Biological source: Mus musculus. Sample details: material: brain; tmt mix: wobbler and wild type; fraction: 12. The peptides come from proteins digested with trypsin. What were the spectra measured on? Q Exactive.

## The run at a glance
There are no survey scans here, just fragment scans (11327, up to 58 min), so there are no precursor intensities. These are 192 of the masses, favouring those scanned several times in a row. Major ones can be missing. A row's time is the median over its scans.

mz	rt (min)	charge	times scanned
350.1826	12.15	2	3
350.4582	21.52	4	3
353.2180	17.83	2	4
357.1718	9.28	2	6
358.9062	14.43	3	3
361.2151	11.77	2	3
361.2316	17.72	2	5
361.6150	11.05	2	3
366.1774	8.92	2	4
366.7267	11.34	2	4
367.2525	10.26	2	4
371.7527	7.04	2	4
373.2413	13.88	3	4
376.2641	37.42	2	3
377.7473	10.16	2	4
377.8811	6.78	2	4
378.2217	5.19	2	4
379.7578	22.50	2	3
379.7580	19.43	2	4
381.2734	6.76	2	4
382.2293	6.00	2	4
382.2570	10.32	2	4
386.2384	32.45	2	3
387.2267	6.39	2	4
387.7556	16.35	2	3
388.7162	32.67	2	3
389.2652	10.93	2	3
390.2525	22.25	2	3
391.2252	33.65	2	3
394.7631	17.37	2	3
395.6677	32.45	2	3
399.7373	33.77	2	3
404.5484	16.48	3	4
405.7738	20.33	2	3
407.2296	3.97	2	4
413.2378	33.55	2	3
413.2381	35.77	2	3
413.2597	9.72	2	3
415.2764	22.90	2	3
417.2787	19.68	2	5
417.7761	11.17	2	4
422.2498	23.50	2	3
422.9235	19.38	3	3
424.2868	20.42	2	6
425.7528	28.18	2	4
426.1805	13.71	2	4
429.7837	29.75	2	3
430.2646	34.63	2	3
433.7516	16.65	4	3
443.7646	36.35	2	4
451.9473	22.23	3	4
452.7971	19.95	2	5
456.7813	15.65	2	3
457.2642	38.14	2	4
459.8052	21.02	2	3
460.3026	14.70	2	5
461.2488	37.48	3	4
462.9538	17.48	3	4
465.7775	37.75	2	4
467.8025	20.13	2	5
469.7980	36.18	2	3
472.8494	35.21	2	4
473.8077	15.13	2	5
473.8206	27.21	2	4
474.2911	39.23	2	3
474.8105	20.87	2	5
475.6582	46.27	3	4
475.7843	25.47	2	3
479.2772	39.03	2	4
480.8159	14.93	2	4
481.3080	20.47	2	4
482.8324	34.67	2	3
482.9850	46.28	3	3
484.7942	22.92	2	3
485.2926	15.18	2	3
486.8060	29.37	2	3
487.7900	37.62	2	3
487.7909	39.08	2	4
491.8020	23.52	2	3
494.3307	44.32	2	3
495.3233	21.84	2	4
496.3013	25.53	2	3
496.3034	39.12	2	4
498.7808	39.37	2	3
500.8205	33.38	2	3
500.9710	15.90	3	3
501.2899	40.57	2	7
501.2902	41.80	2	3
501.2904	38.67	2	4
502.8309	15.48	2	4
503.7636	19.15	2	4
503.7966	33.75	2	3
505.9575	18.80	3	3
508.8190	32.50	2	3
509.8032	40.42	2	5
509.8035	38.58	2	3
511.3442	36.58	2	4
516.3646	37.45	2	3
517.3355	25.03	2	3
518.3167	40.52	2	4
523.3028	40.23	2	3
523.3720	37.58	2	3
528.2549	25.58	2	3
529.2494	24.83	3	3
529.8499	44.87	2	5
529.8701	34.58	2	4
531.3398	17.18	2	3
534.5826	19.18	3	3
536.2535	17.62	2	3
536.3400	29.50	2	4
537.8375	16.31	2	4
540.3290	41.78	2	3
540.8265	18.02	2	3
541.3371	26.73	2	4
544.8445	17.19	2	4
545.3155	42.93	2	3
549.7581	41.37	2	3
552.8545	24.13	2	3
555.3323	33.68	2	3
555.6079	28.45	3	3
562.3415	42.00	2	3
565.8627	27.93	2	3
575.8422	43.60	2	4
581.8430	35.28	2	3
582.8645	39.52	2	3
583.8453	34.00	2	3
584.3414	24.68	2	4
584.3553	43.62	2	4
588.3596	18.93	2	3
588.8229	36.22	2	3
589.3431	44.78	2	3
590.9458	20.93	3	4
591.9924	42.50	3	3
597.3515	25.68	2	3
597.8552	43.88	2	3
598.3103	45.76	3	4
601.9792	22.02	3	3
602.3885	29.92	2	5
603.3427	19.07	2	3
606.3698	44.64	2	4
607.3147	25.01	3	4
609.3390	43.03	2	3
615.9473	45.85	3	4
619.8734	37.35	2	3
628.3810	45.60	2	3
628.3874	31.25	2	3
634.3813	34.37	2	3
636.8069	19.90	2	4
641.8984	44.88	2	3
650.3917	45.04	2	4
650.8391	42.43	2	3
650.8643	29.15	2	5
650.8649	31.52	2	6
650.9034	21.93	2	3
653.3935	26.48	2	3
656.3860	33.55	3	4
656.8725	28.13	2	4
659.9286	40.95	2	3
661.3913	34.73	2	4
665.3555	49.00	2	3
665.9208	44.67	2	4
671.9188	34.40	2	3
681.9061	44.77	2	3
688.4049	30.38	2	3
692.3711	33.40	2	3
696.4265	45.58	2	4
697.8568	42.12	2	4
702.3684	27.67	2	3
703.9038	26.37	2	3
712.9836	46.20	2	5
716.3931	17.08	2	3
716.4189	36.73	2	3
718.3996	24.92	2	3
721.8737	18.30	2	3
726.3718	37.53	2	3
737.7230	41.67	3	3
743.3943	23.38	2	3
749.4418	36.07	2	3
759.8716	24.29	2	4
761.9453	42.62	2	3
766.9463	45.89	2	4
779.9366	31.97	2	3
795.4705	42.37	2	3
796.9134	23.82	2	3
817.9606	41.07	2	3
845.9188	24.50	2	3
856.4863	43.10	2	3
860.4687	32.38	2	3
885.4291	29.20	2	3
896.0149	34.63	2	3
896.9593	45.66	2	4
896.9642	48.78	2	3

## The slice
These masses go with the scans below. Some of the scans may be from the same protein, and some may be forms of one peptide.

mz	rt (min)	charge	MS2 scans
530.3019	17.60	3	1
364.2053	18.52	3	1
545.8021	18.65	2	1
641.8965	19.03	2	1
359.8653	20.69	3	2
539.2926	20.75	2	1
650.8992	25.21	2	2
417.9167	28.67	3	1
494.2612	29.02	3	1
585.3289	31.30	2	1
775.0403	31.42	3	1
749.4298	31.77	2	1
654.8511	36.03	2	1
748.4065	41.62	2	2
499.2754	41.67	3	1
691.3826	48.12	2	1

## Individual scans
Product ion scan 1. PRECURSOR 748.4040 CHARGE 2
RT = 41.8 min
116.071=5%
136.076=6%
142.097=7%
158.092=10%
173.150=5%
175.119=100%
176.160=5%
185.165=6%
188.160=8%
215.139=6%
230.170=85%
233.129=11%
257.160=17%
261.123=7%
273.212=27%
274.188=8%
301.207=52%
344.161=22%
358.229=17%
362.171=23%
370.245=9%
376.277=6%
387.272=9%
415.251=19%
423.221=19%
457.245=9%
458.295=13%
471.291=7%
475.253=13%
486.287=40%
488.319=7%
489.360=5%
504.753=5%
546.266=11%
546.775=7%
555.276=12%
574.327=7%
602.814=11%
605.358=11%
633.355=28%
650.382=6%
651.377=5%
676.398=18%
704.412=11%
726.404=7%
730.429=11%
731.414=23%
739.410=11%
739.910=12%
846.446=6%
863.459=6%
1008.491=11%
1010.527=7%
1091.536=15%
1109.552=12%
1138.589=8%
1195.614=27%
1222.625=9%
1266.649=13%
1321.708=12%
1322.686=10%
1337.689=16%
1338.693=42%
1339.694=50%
Assigned peaks:
| m/z | ion |
|---|---|
| 175.119 | y1 +R |
| 274.188 | y2 +V |
| 387.272 | y3 +L |
| 488.319 | y4 +T |
| 651.377 | y5 +Y |
| 863.459 | y7 +DP |
| 1010.527 | y8 +F |
| 1138.589 | y10 +GA |
| 1195.614 | y11 +G |
| 301.207 | b1 +[TMT6plex]-A |
| 358.229 | b2 +G |
| 415.251 | b3 +G |
| 486.287 | b4 +A |
| 633.355 | b5 +F |
| 1008.491 | b8 +DPY |
| 1109.552 | b9 +T |
| 1222.625 | b10 +L |
| 1321.708 | b11 +V |
| 158.092 | y1-NH3 |
| 257.160 | y2-NH3 |
| 370.245 | y3-NH3 |
| 471.291 | y4-NH3 |
| 730.429 | y6-H2O |
| 731.414 | y6-NH3 |
| 846.446 | y7-NH3 |
| 1091.536 | b9-H2O |
| 273.212 | a1 |
| 458.295 | a4 |
| 605.358 | a5 |
| 739.410 | prec-H2O++ |
| 215.139 | int(TL) |
| 233.129 | int(PY-CO) |
| 261.123 | int(PY) |
| 344.161 | int(PYT-H2O) |
| 362.171 | int(PYT) |
| 475.253 | int(PYTL) |
| 574.327 | int(PYTLV) |
| 136.076 | imm Y |
| 230.170 | whole tag |
| 739.910 | prec-H2O++ iso1 |
Best match: [TMT6plex]-AGGAFDPYTLVR (near certain)
Source protein: Synaptogyrin-1 (Syngr1, O55100)

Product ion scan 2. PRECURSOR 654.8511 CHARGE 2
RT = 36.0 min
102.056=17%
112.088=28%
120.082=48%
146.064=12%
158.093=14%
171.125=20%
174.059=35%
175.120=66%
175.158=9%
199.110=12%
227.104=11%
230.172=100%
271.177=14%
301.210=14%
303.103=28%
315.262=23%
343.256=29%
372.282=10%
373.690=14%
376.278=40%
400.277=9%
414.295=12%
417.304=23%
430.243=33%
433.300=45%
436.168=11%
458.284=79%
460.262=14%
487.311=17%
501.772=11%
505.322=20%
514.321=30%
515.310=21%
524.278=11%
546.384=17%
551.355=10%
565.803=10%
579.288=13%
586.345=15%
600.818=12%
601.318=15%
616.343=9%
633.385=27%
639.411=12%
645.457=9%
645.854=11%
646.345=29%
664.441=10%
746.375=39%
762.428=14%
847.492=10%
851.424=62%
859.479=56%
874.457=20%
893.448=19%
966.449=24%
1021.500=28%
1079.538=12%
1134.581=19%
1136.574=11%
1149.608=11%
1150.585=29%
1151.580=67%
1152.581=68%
Assigned peaks:
| m/z | ion |
|---|---|
| 175.120 | y1 +R |
| 851.424 | y6 |
| 966.449 | y7 +D |
| 343.256 | b1 +[TMT6plex]-L |
| 458.284 | b2 +D |
| 586.345 | b3 +Q |
| 746.375 | b4 +C[Carbamidomethyl] |
| 893.448 | b5 +F |
| 1021.500 | b6 +Q |
| 1134.581 | b7 +L |
| 158.093 | y1-NH3 |
| 271.177 | y2-NH3 |
| 315.262 | a1 |
| 645.854 | prec-H2O++ |
| 646.345 | prec-NH3++ |
| 436.168 | int(QC[Carbamidomethyl]F) |
| 112.088 | imm R-NH3 |
| 120.082 | imm F |
| 230.172 | whole tag |
Best match: [TMT6plex]-LDQC[Carbamidomethyl]FQLR (near certain)
Source protein: Triple functional domain protein (Trio, Q0KL02) (or a close relative)

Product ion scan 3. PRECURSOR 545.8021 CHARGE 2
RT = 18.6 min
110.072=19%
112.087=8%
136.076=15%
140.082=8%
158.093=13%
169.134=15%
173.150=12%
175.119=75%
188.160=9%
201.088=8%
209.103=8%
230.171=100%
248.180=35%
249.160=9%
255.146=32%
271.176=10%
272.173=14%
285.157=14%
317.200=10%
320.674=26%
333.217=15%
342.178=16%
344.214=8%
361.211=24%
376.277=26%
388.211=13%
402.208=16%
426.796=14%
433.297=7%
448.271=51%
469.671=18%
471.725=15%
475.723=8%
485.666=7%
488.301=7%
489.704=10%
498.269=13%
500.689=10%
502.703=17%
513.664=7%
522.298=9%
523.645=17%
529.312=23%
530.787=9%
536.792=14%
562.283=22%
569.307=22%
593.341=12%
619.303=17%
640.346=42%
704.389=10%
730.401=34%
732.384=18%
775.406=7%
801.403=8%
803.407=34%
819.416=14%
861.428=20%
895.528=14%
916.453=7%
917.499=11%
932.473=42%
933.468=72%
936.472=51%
Assigned peaks:
| m/z | ion |
|---|---|
| 175.119 | y1 +R |
| 593.341 | y5 |
| 730.401 | y6 +H |
| 361.211 | b1 +[TMT6plex]-M |
| 498.269 | b2 +H |
| 569.307 | b3 +A |
| 640.346 | b4 +A |
| 320.674 | b4++ |
| 803.407 | b5 +Y |
| 402.208 | b5++ |
| 158.093 | y1-NH3 |
| 271.176 | y2-NH3 |
| 333.217 | a1 |
| 110.072 | imm H |
| 112.087 | imm R-NH3 |
| 136.076 | imm Y |
| 230.171 | whole tag |
Best match: [TMT6plex]-MHAAYIR (near certain)
Source protein: NADH dehydrogenase [ubiquinone] iron-sulfur protein 2, mitochondrial (Ndufs2, Q91WD5)

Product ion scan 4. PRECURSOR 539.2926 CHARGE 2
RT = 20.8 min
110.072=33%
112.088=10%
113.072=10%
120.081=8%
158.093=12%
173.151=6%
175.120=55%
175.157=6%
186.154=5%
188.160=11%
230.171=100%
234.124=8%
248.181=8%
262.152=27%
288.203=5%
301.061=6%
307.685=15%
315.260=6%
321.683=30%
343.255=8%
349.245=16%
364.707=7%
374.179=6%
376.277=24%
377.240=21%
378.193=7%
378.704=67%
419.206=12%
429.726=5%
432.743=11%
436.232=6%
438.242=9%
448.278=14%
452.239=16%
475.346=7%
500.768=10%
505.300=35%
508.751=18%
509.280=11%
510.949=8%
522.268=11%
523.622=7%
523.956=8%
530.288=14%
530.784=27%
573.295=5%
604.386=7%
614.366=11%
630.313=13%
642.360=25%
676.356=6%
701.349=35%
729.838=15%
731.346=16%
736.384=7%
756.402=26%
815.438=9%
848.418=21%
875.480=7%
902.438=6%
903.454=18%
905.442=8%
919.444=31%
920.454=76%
Assigned peaks:
| m/z | ion |
|---|---|
| 175.120 | y1 +R |
| 436.232 | y3 +NF |
| 573.295 | y4 +H |
| 630.313 | y5 +G |
| 701.349 | y6 +A |
| 377.240 | b1 +[TMT6plex]-F |
| 448.278 | b2 +A |
| 505.300 | b3 +G |
| 642.360 | b4 +H |
| 321.683 | b4++ |
| 756.402 | b5 +N |
| 378.704 | b5++ |
| 452.239 | b6++ +F |
| 158.093 | y1-NH3 |
| 419.206 | y3-NH3 |
| 349.245 | a1 |
| 614.366 | a4 |
| 530.288 | prec-H2O++ |
| 530.784 | prec-NH3++ |
| 110.072 | imm H |
| 112.088 | imm R-NH3 |
| 120.081 | imm F |
| 230.171 | whole tag |
Best match: [TMT6plex]-FAGHNFR (near certain)
Source protein: Gamma-enolase (Eno2, P17183)

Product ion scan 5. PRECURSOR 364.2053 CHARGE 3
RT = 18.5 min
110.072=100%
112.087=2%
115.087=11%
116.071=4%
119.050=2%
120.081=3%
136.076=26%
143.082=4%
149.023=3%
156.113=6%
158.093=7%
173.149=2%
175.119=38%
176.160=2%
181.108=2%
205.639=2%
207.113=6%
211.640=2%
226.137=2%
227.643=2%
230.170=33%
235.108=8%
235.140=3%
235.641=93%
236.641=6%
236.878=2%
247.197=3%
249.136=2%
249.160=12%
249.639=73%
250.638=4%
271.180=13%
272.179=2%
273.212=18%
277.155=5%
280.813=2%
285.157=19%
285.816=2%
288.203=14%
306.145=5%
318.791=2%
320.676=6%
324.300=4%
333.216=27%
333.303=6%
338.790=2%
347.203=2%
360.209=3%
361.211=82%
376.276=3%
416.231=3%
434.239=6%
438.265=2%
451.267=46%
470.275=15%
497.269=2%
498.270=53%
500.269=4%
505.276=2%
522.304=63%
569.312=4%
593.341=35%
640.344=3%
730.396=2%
Same neutral mass as scan 3, at another charge and at about the same time. Shared peaks include scan 3's b1, b2, b3, b4, b4++, y1, y5 and y6.
Assigned peaks:
| m/z | ion |
|---|---|
| 175.119 | y1 +R |
| 288.203 | y2 +I |
| 451.267 | y3 +Y |
| 226.137 | y3++ |
| 522.304 | y4 +A |
| 593.341 | y5 +A |
| 730.396 | y6 +H |
| 361.211 | b1 +[TMT6plex]-M |
| 498.270 | b2 +H |
| 249.639 | b2++ |
| 569.312 | b3 +A |
| 285.157 | b3++ |
| 640.344 | b4 +A |
| 320.676 | b4++ |
| 158.093 | y1-NH3 |
| 271.180 | y2-NH3 |
| 434.239 | y3-NH3 |
| 505.276 | y4-NH3 |
| 333.216 | a1 |
| 470.275 | a2 |
| 115.087 | int(AA-CO) |
| 143.082 | int(AA) |
| 207.113 | int(AY-CO) |
| 235.108 | int(AY) |
| 249.160 | int(YI-CO) |
| 277.155 | int(YI) |
| 306.145 | int(AAY) |
| 110.072 | imm H |
| 112.087 | imm R-NH3 |
| 136.076 | imm Y |
| 230.170 | whole tag |
Best match: [TMT6plex]-MHAAYIR (near certain)
Source protein: NADH dehydrogenase [ubiquinone] iron-sulfur protein 2, mitochondrial (Ndufs2, Q91WD5)

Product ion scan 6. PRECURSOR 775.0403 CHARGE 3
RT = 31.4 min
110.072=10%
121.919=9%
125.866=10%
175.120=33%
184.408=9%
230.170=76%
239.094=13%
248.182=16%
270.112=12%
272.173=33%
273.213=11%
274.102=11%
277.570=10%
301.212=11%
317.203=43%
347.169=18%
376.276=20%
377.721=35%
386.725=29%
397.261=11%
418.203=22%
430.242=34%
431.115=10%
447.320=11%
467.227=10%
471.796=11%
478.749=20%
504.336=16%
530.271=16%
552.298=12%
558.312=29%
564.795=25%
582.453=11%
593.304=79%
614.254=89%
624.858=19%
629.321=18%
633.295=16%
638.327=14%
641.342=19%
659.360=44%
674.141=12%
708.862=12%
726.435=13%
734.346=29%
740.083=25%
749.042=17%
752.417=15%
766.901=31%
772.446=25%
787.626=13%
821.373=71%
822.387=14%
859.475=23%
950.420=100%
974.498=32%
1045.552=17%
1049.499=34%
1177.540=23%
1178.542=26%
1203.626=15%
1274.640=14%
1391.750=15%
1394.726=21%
Assigned peaks:
| m/z | ion |
|---|---|
| 175.120 | y1 +R |
| 347.169 | y3 +GD |
| 418.203 | y4 +A |
| 633.295 | y6 +SQ |
| 734.346 | y7 +T |
| 821.373 | y8 +S |
| 950.420 | y9 +E |
| 1049.499 | y10 +V |
| 1177.540 | y12 +GA |
| 301.212 | b1 +[TMT6plex]-A |
| 430.242 | b2 +E |
| 558.312 | b4 +GA |
| 659.360 | b5 +T |
| 772.446 | b6 +L |
| 859.475 | b7 +S |
| 974.498 | b8 +N[Deamidated] |
| 1045.552 | b9 +A |
| 1203.626 | b11 +TG |
| 1274.640 | b12 +A |
| 641.342 | b5-H2O |
| 273.213 | a1 |
| 274.102 | int(SN[Deamidated]A) |
| 230.170 | whole tag |
| 1178.542 | y12 iso1 |
Best match: [TMT6plex]-AEGATLSN[Deamidated]ATGAVESTSQAGDR (near certain)
Source protein: Protein kinase C and casein kinase substrate in neurons protein 1 (Pacsin1, Q61644)

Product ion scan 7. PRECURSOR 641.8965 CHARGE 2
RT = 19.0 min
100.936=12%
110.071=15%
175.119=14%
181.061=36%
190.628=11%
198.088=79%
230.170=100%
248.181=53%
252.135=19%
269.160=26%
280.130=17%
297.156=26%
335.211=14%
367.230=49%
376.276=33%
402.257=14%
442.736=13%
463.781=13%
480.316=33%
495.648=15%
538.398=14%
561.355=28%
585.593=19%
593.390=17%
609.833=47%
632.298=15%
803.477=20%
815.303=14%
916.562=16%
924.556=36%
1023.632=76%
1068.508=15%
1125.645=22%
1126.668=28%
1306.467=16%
Assigned peaks:
| m/z | ion |
|---|---|
| 376.276 | y1 +K[TMT6plex] |
| 561.355 | y3 +NA |
| 803.477 | y5 +IE |
| 916.562 | y6 +I |
| 367.230 | b1 +[TMT6plex]-H |
| 480.316 | b2 +I |
| 593.390 | b3 +I |
| 110.071 | imm H |
| 230.170 | whole tag |
Best match: [TMT6plex]-HIIENAK[TMT6plex] (likely); else [TMT6plex]-HLLENAK[TMT6plex] (long shot)
Source protein: SWI/SNF-related matrix-associated actin-dependent regulator of chromatin subfamily A member 4 (Smarca4, Q3TKT4) (or a close relative)

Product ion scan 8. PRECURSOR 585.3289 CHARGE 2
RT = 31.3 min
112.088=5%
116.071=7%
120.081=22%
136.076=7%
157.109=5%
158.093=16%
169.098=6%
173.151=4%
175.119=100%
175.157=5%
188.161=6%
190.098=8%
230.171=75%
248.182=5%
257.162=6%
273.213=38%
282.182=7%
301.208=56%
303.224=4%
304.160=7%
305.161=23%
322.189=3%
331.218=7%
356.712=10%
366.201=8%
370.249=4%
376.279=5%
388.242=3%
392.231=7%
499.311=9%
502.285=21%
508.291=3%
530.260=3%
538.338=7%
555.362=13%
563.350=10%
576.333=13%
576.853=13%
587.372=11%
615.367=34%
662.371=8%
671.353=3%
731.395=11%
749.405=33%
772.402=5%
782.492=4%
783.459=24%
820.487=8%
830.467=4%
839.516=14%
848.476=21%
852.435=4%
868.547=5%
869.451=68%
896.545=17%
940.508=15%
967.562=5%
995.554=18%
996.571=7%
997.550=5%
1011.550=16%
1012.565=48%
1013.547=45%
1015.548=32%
Assigned peaks:
| m/z | ion |
|---|---|
| 175.119 | y1 +R |
| 322.189 | y2 +F |
| 508.291 | y4 +SV |
| 671.353 | y5 +Y |
| 772.402 | y6 +T |
| 869.451 | y7 +P |
| 301.208 | b1 +[TMT6plex]-A |
| 499.311 | b3 +PT |
| 662.371 | b4 +Y |
| 749.405 | b5 +S |
| 848.476 | b6 +V |
| 995.554 | b7 +F |
| 157.109 | y1-H2O |
| 158.093 | y1-NH3 |
| 305.161 | y2-NH3 |
| 852.435 | y7-NH3 |
| 731.395 | b5-H2O |
| 830.467 | b6-H2O |
| 273.213 | a1 |
| 576.333 | prec-H2O++ |
| 112.088 | imm R-NH3 |
| 120.081 | imm F |
| 136.076 | imm Y |
| 230.171 | whole tag |
Best match: [TMT6plex]-APTYSVFR (near certain)
Source protein: Disks large-associated protein 3 (Dlgap3, Q6PFD5)

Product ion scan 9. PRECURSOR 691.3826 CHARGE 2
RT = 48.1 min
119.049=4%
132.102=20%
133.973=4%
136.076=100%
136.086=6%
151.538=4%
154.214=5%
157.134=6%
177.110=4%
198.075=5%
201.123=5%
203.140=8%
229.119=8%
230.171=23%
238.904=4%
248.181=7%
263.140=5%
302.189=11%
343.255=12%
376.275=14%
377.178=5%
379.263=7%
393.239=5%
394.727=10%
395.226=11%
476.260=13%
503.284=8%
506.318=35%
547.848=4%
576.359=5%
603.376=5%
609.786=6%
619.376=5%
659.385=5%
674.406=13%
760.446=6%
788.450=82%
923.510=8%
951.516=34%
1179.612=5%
Assigned peaks:
| m/z | ion |
|---|---|
| 132.102 | y1 +I |
| 203.140 | y2 +A |
| 343.255 | b1 +[TMT6plex]-L |
| 506.318 | b2 +Y |
| 603.376 | b3 +P |
| 674.406 | b4 +A |
| 788.450 | b5 +N |
| 951.516 | b6 +Y |
| 201.123 | int(VE-CO) |
| 229.119 | int(VE) |
| 263.140 | int(YV) |
| 136.076 | imm Y |
| 230.171 | whole tag |
Best match: [TMT6plex]-LYPANYVEAI (near certain)
Source protein: Protein kinase C and casein kinase substrate in neurons protein 1 (Pacsin1, Q61644) (or a close relative)

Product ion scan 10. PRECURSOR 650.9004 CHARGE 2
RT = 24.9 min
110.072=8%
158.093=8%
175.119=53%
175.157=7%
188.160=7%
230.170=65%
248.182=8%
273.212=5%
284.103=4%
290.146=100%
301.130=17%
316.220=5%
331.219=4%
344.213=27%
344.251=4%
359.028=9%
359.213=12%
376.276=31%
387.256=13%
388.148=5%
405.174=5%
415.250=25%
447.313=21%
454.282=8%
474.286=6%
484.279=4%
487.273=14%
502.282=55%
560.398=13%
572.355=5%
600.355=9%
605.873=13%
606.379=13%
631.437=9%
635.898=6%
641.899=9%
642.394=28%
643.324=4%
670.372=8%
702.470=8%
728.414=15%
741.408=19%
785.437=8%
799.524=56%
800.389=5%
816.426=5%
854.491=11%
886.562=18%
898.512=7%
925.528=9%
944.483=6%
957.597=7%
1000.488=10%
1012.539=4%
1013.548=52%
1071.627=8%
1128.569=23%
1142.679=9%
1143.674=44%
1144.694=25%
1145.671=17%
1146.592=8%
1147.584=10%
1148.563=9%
Assigned peaks:
| m/z | ion |
|---|---|
| 376.276 | y1 +K[TMT6plex] |
| 447.313 | y2 +A |
| 560.398 | y3 +L |
| 631.437 | y4 +A |
| 316.220 | y4++ |
| 702.470 | y5 +A |
| 799.524 | y6 +P |
| 886.562 | y7 +S |
| 957.597 | y8 +A |
| 344.213 | b1 +[TMT6plex]-N |
| 415.250 | b2 +A |
| 502.282 | b3 +S |
| 670.372 | b5 +PA |
| 741.408 | b6 +A |
| 854.491 | b7 +L |
| 925.528 | b8 +A |
| 387.256 | a2 |
| 474.286 | a3 |
| 641.899 | prec-H2O++ |
| 642.394 | prec-NH3++ |
| 230.170 | whole tag |
Best match: [TMT6plex]-NASPAALAK[TMT6plex] (near certain)
Source protein: Copine-7 (Cpne7, Q0VE82)

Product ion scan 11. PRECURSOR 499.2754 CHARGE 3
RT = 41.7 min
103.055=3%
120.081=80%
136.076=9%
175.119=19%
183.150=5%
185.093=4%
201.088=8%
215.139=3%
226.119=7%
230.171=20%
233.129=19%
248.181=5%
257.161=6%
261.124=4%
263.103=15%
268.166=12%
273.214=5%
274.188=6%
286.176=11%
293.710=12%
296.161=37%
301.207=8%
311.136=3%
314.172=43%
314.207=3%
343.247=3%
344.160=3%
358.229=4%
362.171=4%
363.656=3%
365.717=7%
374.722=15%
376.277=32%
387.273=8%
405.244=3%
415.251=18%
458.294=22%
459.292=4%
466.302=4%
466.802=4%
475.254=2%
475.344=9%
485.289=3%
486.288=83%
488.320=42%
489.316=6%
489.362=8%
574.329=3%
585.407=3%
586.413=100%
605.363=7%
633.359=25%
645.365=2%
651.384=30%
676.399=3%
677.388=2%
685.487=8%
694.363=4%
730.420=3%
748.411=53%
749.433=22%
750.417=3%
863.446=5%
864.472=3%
Same neutral mass as scan 1, at another charge and at about the same time. Recurring here: scan 1's b3, b4, b5, y1, y2, y3, y4 and y5.
Assigned peaks:
| m/z | ion |
|---|---|
| 175.119 | y1 +R |
| 274.188 | y2 +V |
| 387.273 | y3 +L |
| 488.320 | y4 +T |
| 651.384 | y5 +Y |
| 374.722 | y6++ +P |
| 301.207 | b1 +[TMT6plex]-A |
| 358.229 | b2 +G |
| 415.251 | b3 +G |
| 486.288 | b4 +A |
| 633.359 | b5 +F |
| 257.161 | y2-NH3 |
| 730.420 | y6-H2O |
| 365.717 | y6-H2O++ |
| 273.214 | a1 |
| 458.294 | a4 |
| 605.363 | a5 |
| 748.411 | prec++ |
| 215.139 | int(TL) |
| 233.129 | int(PY-CO) |
| 261.124 | int(PY) |
| 263.103 | int(FD) |
| 314.207 | int(TLV) |
| 344.160 | int(PYT-H2O) |
| 362.171 | int(PYT) |
| 475.254 | int(PYTL) |
| 120.081 | imm F |
| 136.076 | imm Y |
| 230.171 | whole tag |
Best match: [TMT6plex]-AGGAFDPYTLVR (near certain)
Source protein: Synaptogyrin-1 (Syngr1, O55100)

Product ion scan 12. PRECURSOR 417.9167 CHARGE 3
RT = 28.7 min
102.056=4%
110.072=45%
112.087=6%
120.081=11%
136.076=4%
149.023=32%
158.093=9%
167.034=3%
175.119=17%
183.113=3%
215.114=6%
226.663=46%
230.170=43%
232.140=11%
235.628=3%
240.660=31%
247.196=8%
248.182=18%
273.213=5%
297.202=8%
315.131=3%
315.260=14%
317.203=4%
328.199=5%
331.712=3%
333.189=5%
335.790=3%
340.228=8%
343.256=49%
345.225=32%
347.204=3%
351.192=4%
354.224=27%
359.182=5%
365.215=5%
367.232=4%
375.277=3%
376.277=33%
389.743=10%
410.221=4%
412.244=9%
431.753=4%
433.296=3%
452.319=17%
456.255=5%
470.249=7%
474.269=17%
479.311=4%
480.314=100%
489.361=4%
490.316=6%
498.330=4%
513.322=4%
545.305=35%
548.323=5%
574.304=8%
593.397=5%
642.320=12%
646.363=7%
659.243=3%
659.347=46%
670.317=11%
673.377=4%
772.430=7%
Assigned peaks:
| m/z | ion |
|---|---|
| 175.119 | y1 +R |
| 232.140 | y2 +G |
| 345.225 | y3 +L |
| 474.269 | y4 +E |
| 545.305 | y5 +A |
| 659.347 | y6 +N |
| 772.430 | y7 +L |
| 343.256 | b1 +[TMT6plex]-L |
| 480.314 | b2 +H |
| 240.660 | b2++ |
| 593.397 | b3 +L |
| 297.202 | b3++ |
| 354.224 | b4++ +N |
| 389.743 | b5++ +A |
| 158.093 | y1-NH3 |
| 215.114 | y2-NH3 |
| 328.199 | y3-NH3 |
| 456.255 | y4-H2O |
| 642.320 | y6-NH3 |
| 315.260 | a1 |
| 452.319 | a2 |
| 412.244 | prec-NH3+++ |
| 315.131 | int(NAE) |
| 102.056 | imm E |
| 110.072 | imm H |
| 112.087 | imm R-NH3 |
| 230.170 | whole tag |
Best match: [TMT6plex]-LHLNAELGR (near certain)
Source protein: SPRY domain containing 3 (Spryd3, E9Q9B3)

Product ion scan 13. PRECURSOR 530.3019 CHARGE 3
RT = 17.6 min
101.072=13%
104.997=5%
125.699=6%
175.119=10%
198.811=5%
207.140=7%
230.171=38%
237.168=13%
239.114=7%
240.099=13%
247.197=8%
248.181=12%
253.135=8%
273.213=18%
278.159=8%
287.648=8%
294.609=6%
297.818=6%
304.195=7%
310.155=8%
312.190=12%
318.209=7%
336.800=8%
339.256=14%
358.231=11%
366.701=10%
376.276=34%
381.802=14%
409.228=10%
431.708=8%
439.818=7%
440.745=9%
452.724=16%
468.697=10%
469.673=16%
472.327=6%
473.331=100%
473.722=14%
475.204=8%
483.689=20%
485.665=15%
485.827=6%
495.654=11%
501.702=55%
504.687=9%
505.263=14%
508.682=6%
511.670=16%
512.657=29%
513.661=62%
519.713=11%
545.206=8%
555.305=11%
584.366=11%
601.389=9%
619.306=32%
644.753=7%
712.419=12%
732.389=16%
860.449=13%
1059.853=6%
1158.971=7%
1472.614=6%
Assigned peaks:
| m/z | ion |
|---|---|
| 376.276 | y1 +K[TMT6plex] |
| 473.331 | y2 +P |
| 237.168 | y2++ |
| 601.389 | y3 +Q |
| 358.231 | b1 +[TMT6plex]-Q |
| 505.263 | b2 +M[Oxidation] |
| 619.306 | b3 +N |
| 732.389 | b4 +L |
| 860.449 | b5 +Q |
| 584.366 | y3-NH3 |
| 712.419 | y4-NH3 |
| 555.305 | b3-CH4SO |
| 101.072 | imm Q |
| 230.171 | whole tag |
Best match: [TMT6plex]-QM[Oxidation]NLQQQPK[TMT6plex] (near certain)
Source protein: Serine/threonine-protein kinase PAK 1 (Pak1, O88643) (or a close relative)

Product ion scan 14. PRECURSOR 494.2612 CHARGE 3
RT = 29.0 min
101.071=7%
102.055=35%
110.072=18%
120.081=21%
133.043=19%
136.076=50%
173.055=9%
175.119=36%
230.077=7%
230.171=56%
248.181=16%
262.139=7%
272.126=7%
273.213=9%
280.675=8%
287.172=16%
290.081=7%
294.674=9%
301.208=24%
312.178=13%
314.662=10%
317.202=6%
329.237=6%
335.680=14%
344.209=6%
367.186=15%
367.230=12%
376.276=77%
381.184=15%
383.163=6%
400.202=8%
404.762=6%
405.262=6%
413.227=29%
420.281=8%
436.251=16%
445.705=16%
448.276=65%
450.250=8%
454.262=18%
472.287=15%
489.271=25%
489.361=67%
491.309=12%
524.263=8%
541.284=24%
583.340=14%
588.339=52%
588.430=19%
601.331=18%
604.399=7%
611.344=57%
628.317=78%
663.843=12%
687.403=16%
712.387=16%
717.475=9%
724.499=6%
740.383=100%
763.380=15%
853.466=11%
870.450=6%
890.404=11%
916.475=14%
Assigned peaks:
| m/z | ion |
|---|---|
| 175.119 | y1 +R |
| 312.178 | y2 +H |
| 413.227 | y3 +T |
| 541.284 | y4 +Q |
| 628.317 | y5 +S |
| 314.662 | y5++ |
| 870.450 | y7 +EL |
| 301.208 | b1 +[TMT6plex]-A |
| 448.276 | b2 +F |
| 611.344 | b3 +Y |
| 740.383 | b4 +E |
| 853.466 | b5 +L |
| 524.263 | y4-NH3 |
| 262.139 | y4-H2O++ |
| 273.213 | a1 |
| 420.281 | a2 |
| 583.340 | a3 |
| 712.387 | a4 |
| 101.071 | imm Q |
| 102.055 | imm E |
| 110.072 | imm H |
| 120.081 | imm F |
| 136.076 | imm Y |
| 230.171 | whole tag |
Best match: [TMT6plex]-AFYELSQTHR (near certain)
Source protein: PRKCA-binding protein (Pick1, Q62083)
Probable co-eluting peptide: [TMT6plex]-HSFC[Carbamidomethyl]EVLK[TMT6plex], charge 3, m/z 493.28; its peaks: y1 376.276, b2 454.262, y2 489.361, y3 588.430, b3 601.331, y4 717.475, b5 890.404

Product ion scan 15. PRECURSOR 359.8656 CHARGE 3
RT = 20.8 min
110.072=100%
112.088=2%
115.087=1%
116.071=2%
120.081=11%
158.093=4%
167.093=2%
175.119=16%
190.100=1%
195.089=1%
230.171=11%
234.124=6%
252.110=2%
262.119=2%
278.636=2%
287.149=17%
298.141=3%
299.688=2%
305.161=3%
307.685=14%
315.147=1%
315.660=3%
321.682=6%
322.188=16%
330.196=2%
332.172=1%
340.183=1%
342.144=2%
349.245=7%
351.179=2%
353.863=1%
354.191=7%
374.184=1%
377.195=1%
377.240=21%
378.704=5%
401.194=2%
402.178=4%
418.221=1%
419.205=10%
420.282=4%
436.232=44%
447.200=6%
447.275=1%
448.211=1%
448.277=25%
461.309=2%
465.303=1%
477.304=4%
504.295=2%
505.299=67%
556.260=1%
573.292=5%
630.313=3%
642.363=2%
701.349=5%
The same neutral mass as scan 4, in a different charge state and at about the same time. Shared peaks include scan 4's b4, b4++, b5++, y1, y3, y4, y5 and y6.
Assigned peaks:
| m/z | ion |
|---|---|
| 175.119 | y1 +R |
| 322.188 | y2 +F |
| 436.232 | y3 +N |
| 573.292 | y4 +H |
| 287.149 | y4++ |
| 630.313 | y5 +G |
| 315.660 | y5++ |
| 701.349 | y6 +A |
| 351.179 | y6++ |
| 377.240 | b1 +[TMT6plex]-F |
| 448.277 | b2 +A |
| 505.299 | b3 +G |
| 642.363 | b4 +H |
| 321.682 | b4++ |
| 378.704 | b5++ +N |
| 158.093 | y1-NH3 |
| 305.161 | y2-NH3 |
| 418.221 | y3-H2O |
| 419.205 | y3-NH3 |
| 556.260 | y4-NH3 |
| 278.636 | y4-NH3++ |
| 349.245 | a1 |
| 420.282 | a2 |
| 477.304 | a3 |
| 353.863 | prec-H2O+++ |
| 354.191 | prec-NH3+++ |
| 167.093 | int(GH-CO) |
| 195.089 | int(GH) |
| 234.124 | int(NF-CO) |
| 252.110 | int(HN) |
| 262.119 | int(NF) |
| 110.072 | imm H |
| 112.088 | imm R-NH3 |
| 120.081 | imm F |
| 230.171 | whole tag |
Best match: [TMT6plex]-FAGHNFR (near certain)
Source protein: Gamma-enolase (Eno2, P17183)

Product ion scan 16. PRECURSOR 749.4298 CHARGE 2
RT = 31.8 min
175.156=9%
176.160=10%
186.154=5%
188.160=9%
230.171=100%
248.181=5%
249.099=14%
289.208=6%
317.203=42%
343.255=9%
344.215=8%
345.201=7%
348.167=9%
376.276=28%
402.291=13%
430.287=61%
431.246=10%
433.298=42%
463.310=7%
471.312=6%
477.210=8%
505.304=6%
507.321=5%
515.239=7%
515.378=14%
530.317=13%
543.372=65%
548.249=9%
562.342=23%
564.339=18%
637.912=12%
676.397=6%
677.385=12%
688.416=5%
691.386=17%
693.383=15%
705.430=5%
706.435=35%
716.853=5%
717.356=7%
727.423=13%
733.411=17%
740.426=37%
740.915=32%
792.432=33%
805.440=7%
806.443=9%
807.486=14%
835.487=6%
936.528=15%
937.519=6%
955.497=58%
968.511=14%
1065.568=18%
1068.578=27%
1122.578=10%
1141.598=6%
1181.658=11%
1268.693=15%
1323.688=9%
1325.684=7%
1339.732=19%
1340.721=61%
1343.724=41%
Assigned peaks:
| m/z | ion |
|---|---|
| 376.276 | y1 +K[TMT6plex] |
| 433.298 | y2 +G |
| 562.342 | y3 +E |
| 691.386 | y4 +E |
| 792.432 | y5 +T |
| 955.497 | y6 +Y |
| 1068.578 | y7 +I |
| 1181.658 | y8 +L |
| 317.203 | b1 +[TMT6plex]-S |
| 430.287 | b2 +L |
| 543.372 | b3 +I |
| 706.435 | b4 +Y |
| 807.486 | b5 +T |
| 936.528 | b6 +E |
| 1065.568 | b7 +E |
| 289.208 | a1 |
| 402.291 | a2 |
| 515.378 | a3 |
| 740.426 | prec-H2O++ |
| 740.915 | prec-NH3++ |
| 230.171 | whole tag |
Best match: [TMT6plex]-SLIYTEEGK[TMT6plex] (near certain)
Source protein: Netrin-G1 (Ntng1, Q8R4G0)

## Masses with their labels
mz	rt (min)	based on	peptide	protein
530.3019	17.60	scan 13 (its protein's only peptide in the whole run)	[TMT6plex]-QM[Oxidation]NLQQQPK[TMT6plex]	Pak1 (or a close relative) (rests on one peptide)
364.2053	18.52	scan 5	[TMT6plex]-MHAAYIR	Ndufs2
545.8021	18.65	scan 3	[TMT6plex]-MHAAYIR	Ndufs2
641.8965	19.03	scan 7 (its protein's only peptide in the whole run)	[TMT6plex]-HIIENAK[TMT6plex] (I or L uncertain)	Smarca4 (or a close relative) (rests on one peptide)
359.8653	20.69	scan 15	[TMT6plex]-FAGHNFR	Eno2
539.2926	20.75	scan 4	[TMT6plex]-FAGHNFR	Eno2
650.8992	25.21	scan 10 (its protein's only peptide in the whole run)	[TMT6plex]-NASPAALAK[TMT6plex]	Cpne7 (rests on one peptide)
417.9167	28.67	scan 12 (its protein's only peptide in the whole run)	[TMT6plex]-LHLNAELGR	Spryd3 (rests on one peptide)
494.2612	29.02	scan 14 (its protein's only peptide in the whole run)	[TMT6plex]-AFYELSQTHR	Pick1 (rests on one peptide)
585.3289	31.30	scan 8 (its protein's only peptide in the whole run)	[TMT6plex]-APTYSVFR	Dlgap3 (rests on one peptide)
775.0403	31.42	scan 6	[TMT6plex]-AEGATLSN[Deamidated]ATGAVESTSQAGDR	Pacsin1
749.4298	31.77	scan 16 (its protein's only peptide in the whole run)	[TMT6plex]-SLIYTEEGK[TMT6plex]	Ntng1 (rests on one peptide)
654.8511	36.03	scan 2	[TMT6plex]-LDQC[Carbamidomethyl]FQLR	Trio (or a close relative)
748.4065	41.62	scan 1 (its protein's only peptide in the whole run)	[TMT6plex]-AGGAFDPYTLVR	Syngr1 (rests on one peptide)
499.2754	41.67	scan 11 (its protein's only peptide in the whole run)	[TMT6plex]-AGGAFDPYTLVR	Syngr1 (rests on one peptide)
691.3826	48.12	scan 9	[TMT6plex]-LYPANYVEAI	Pacsin1 (or a close relative)

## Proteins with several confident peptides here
- Scans 6 and 9: 2 peptides of Protein kinase C and casein kinase substrate in neurons protein 1 (Pacsin1, Q61644). These scans cover residues 320-341 and 432-441 of its 441 residues. 1 of the peptides could also come from a close relative.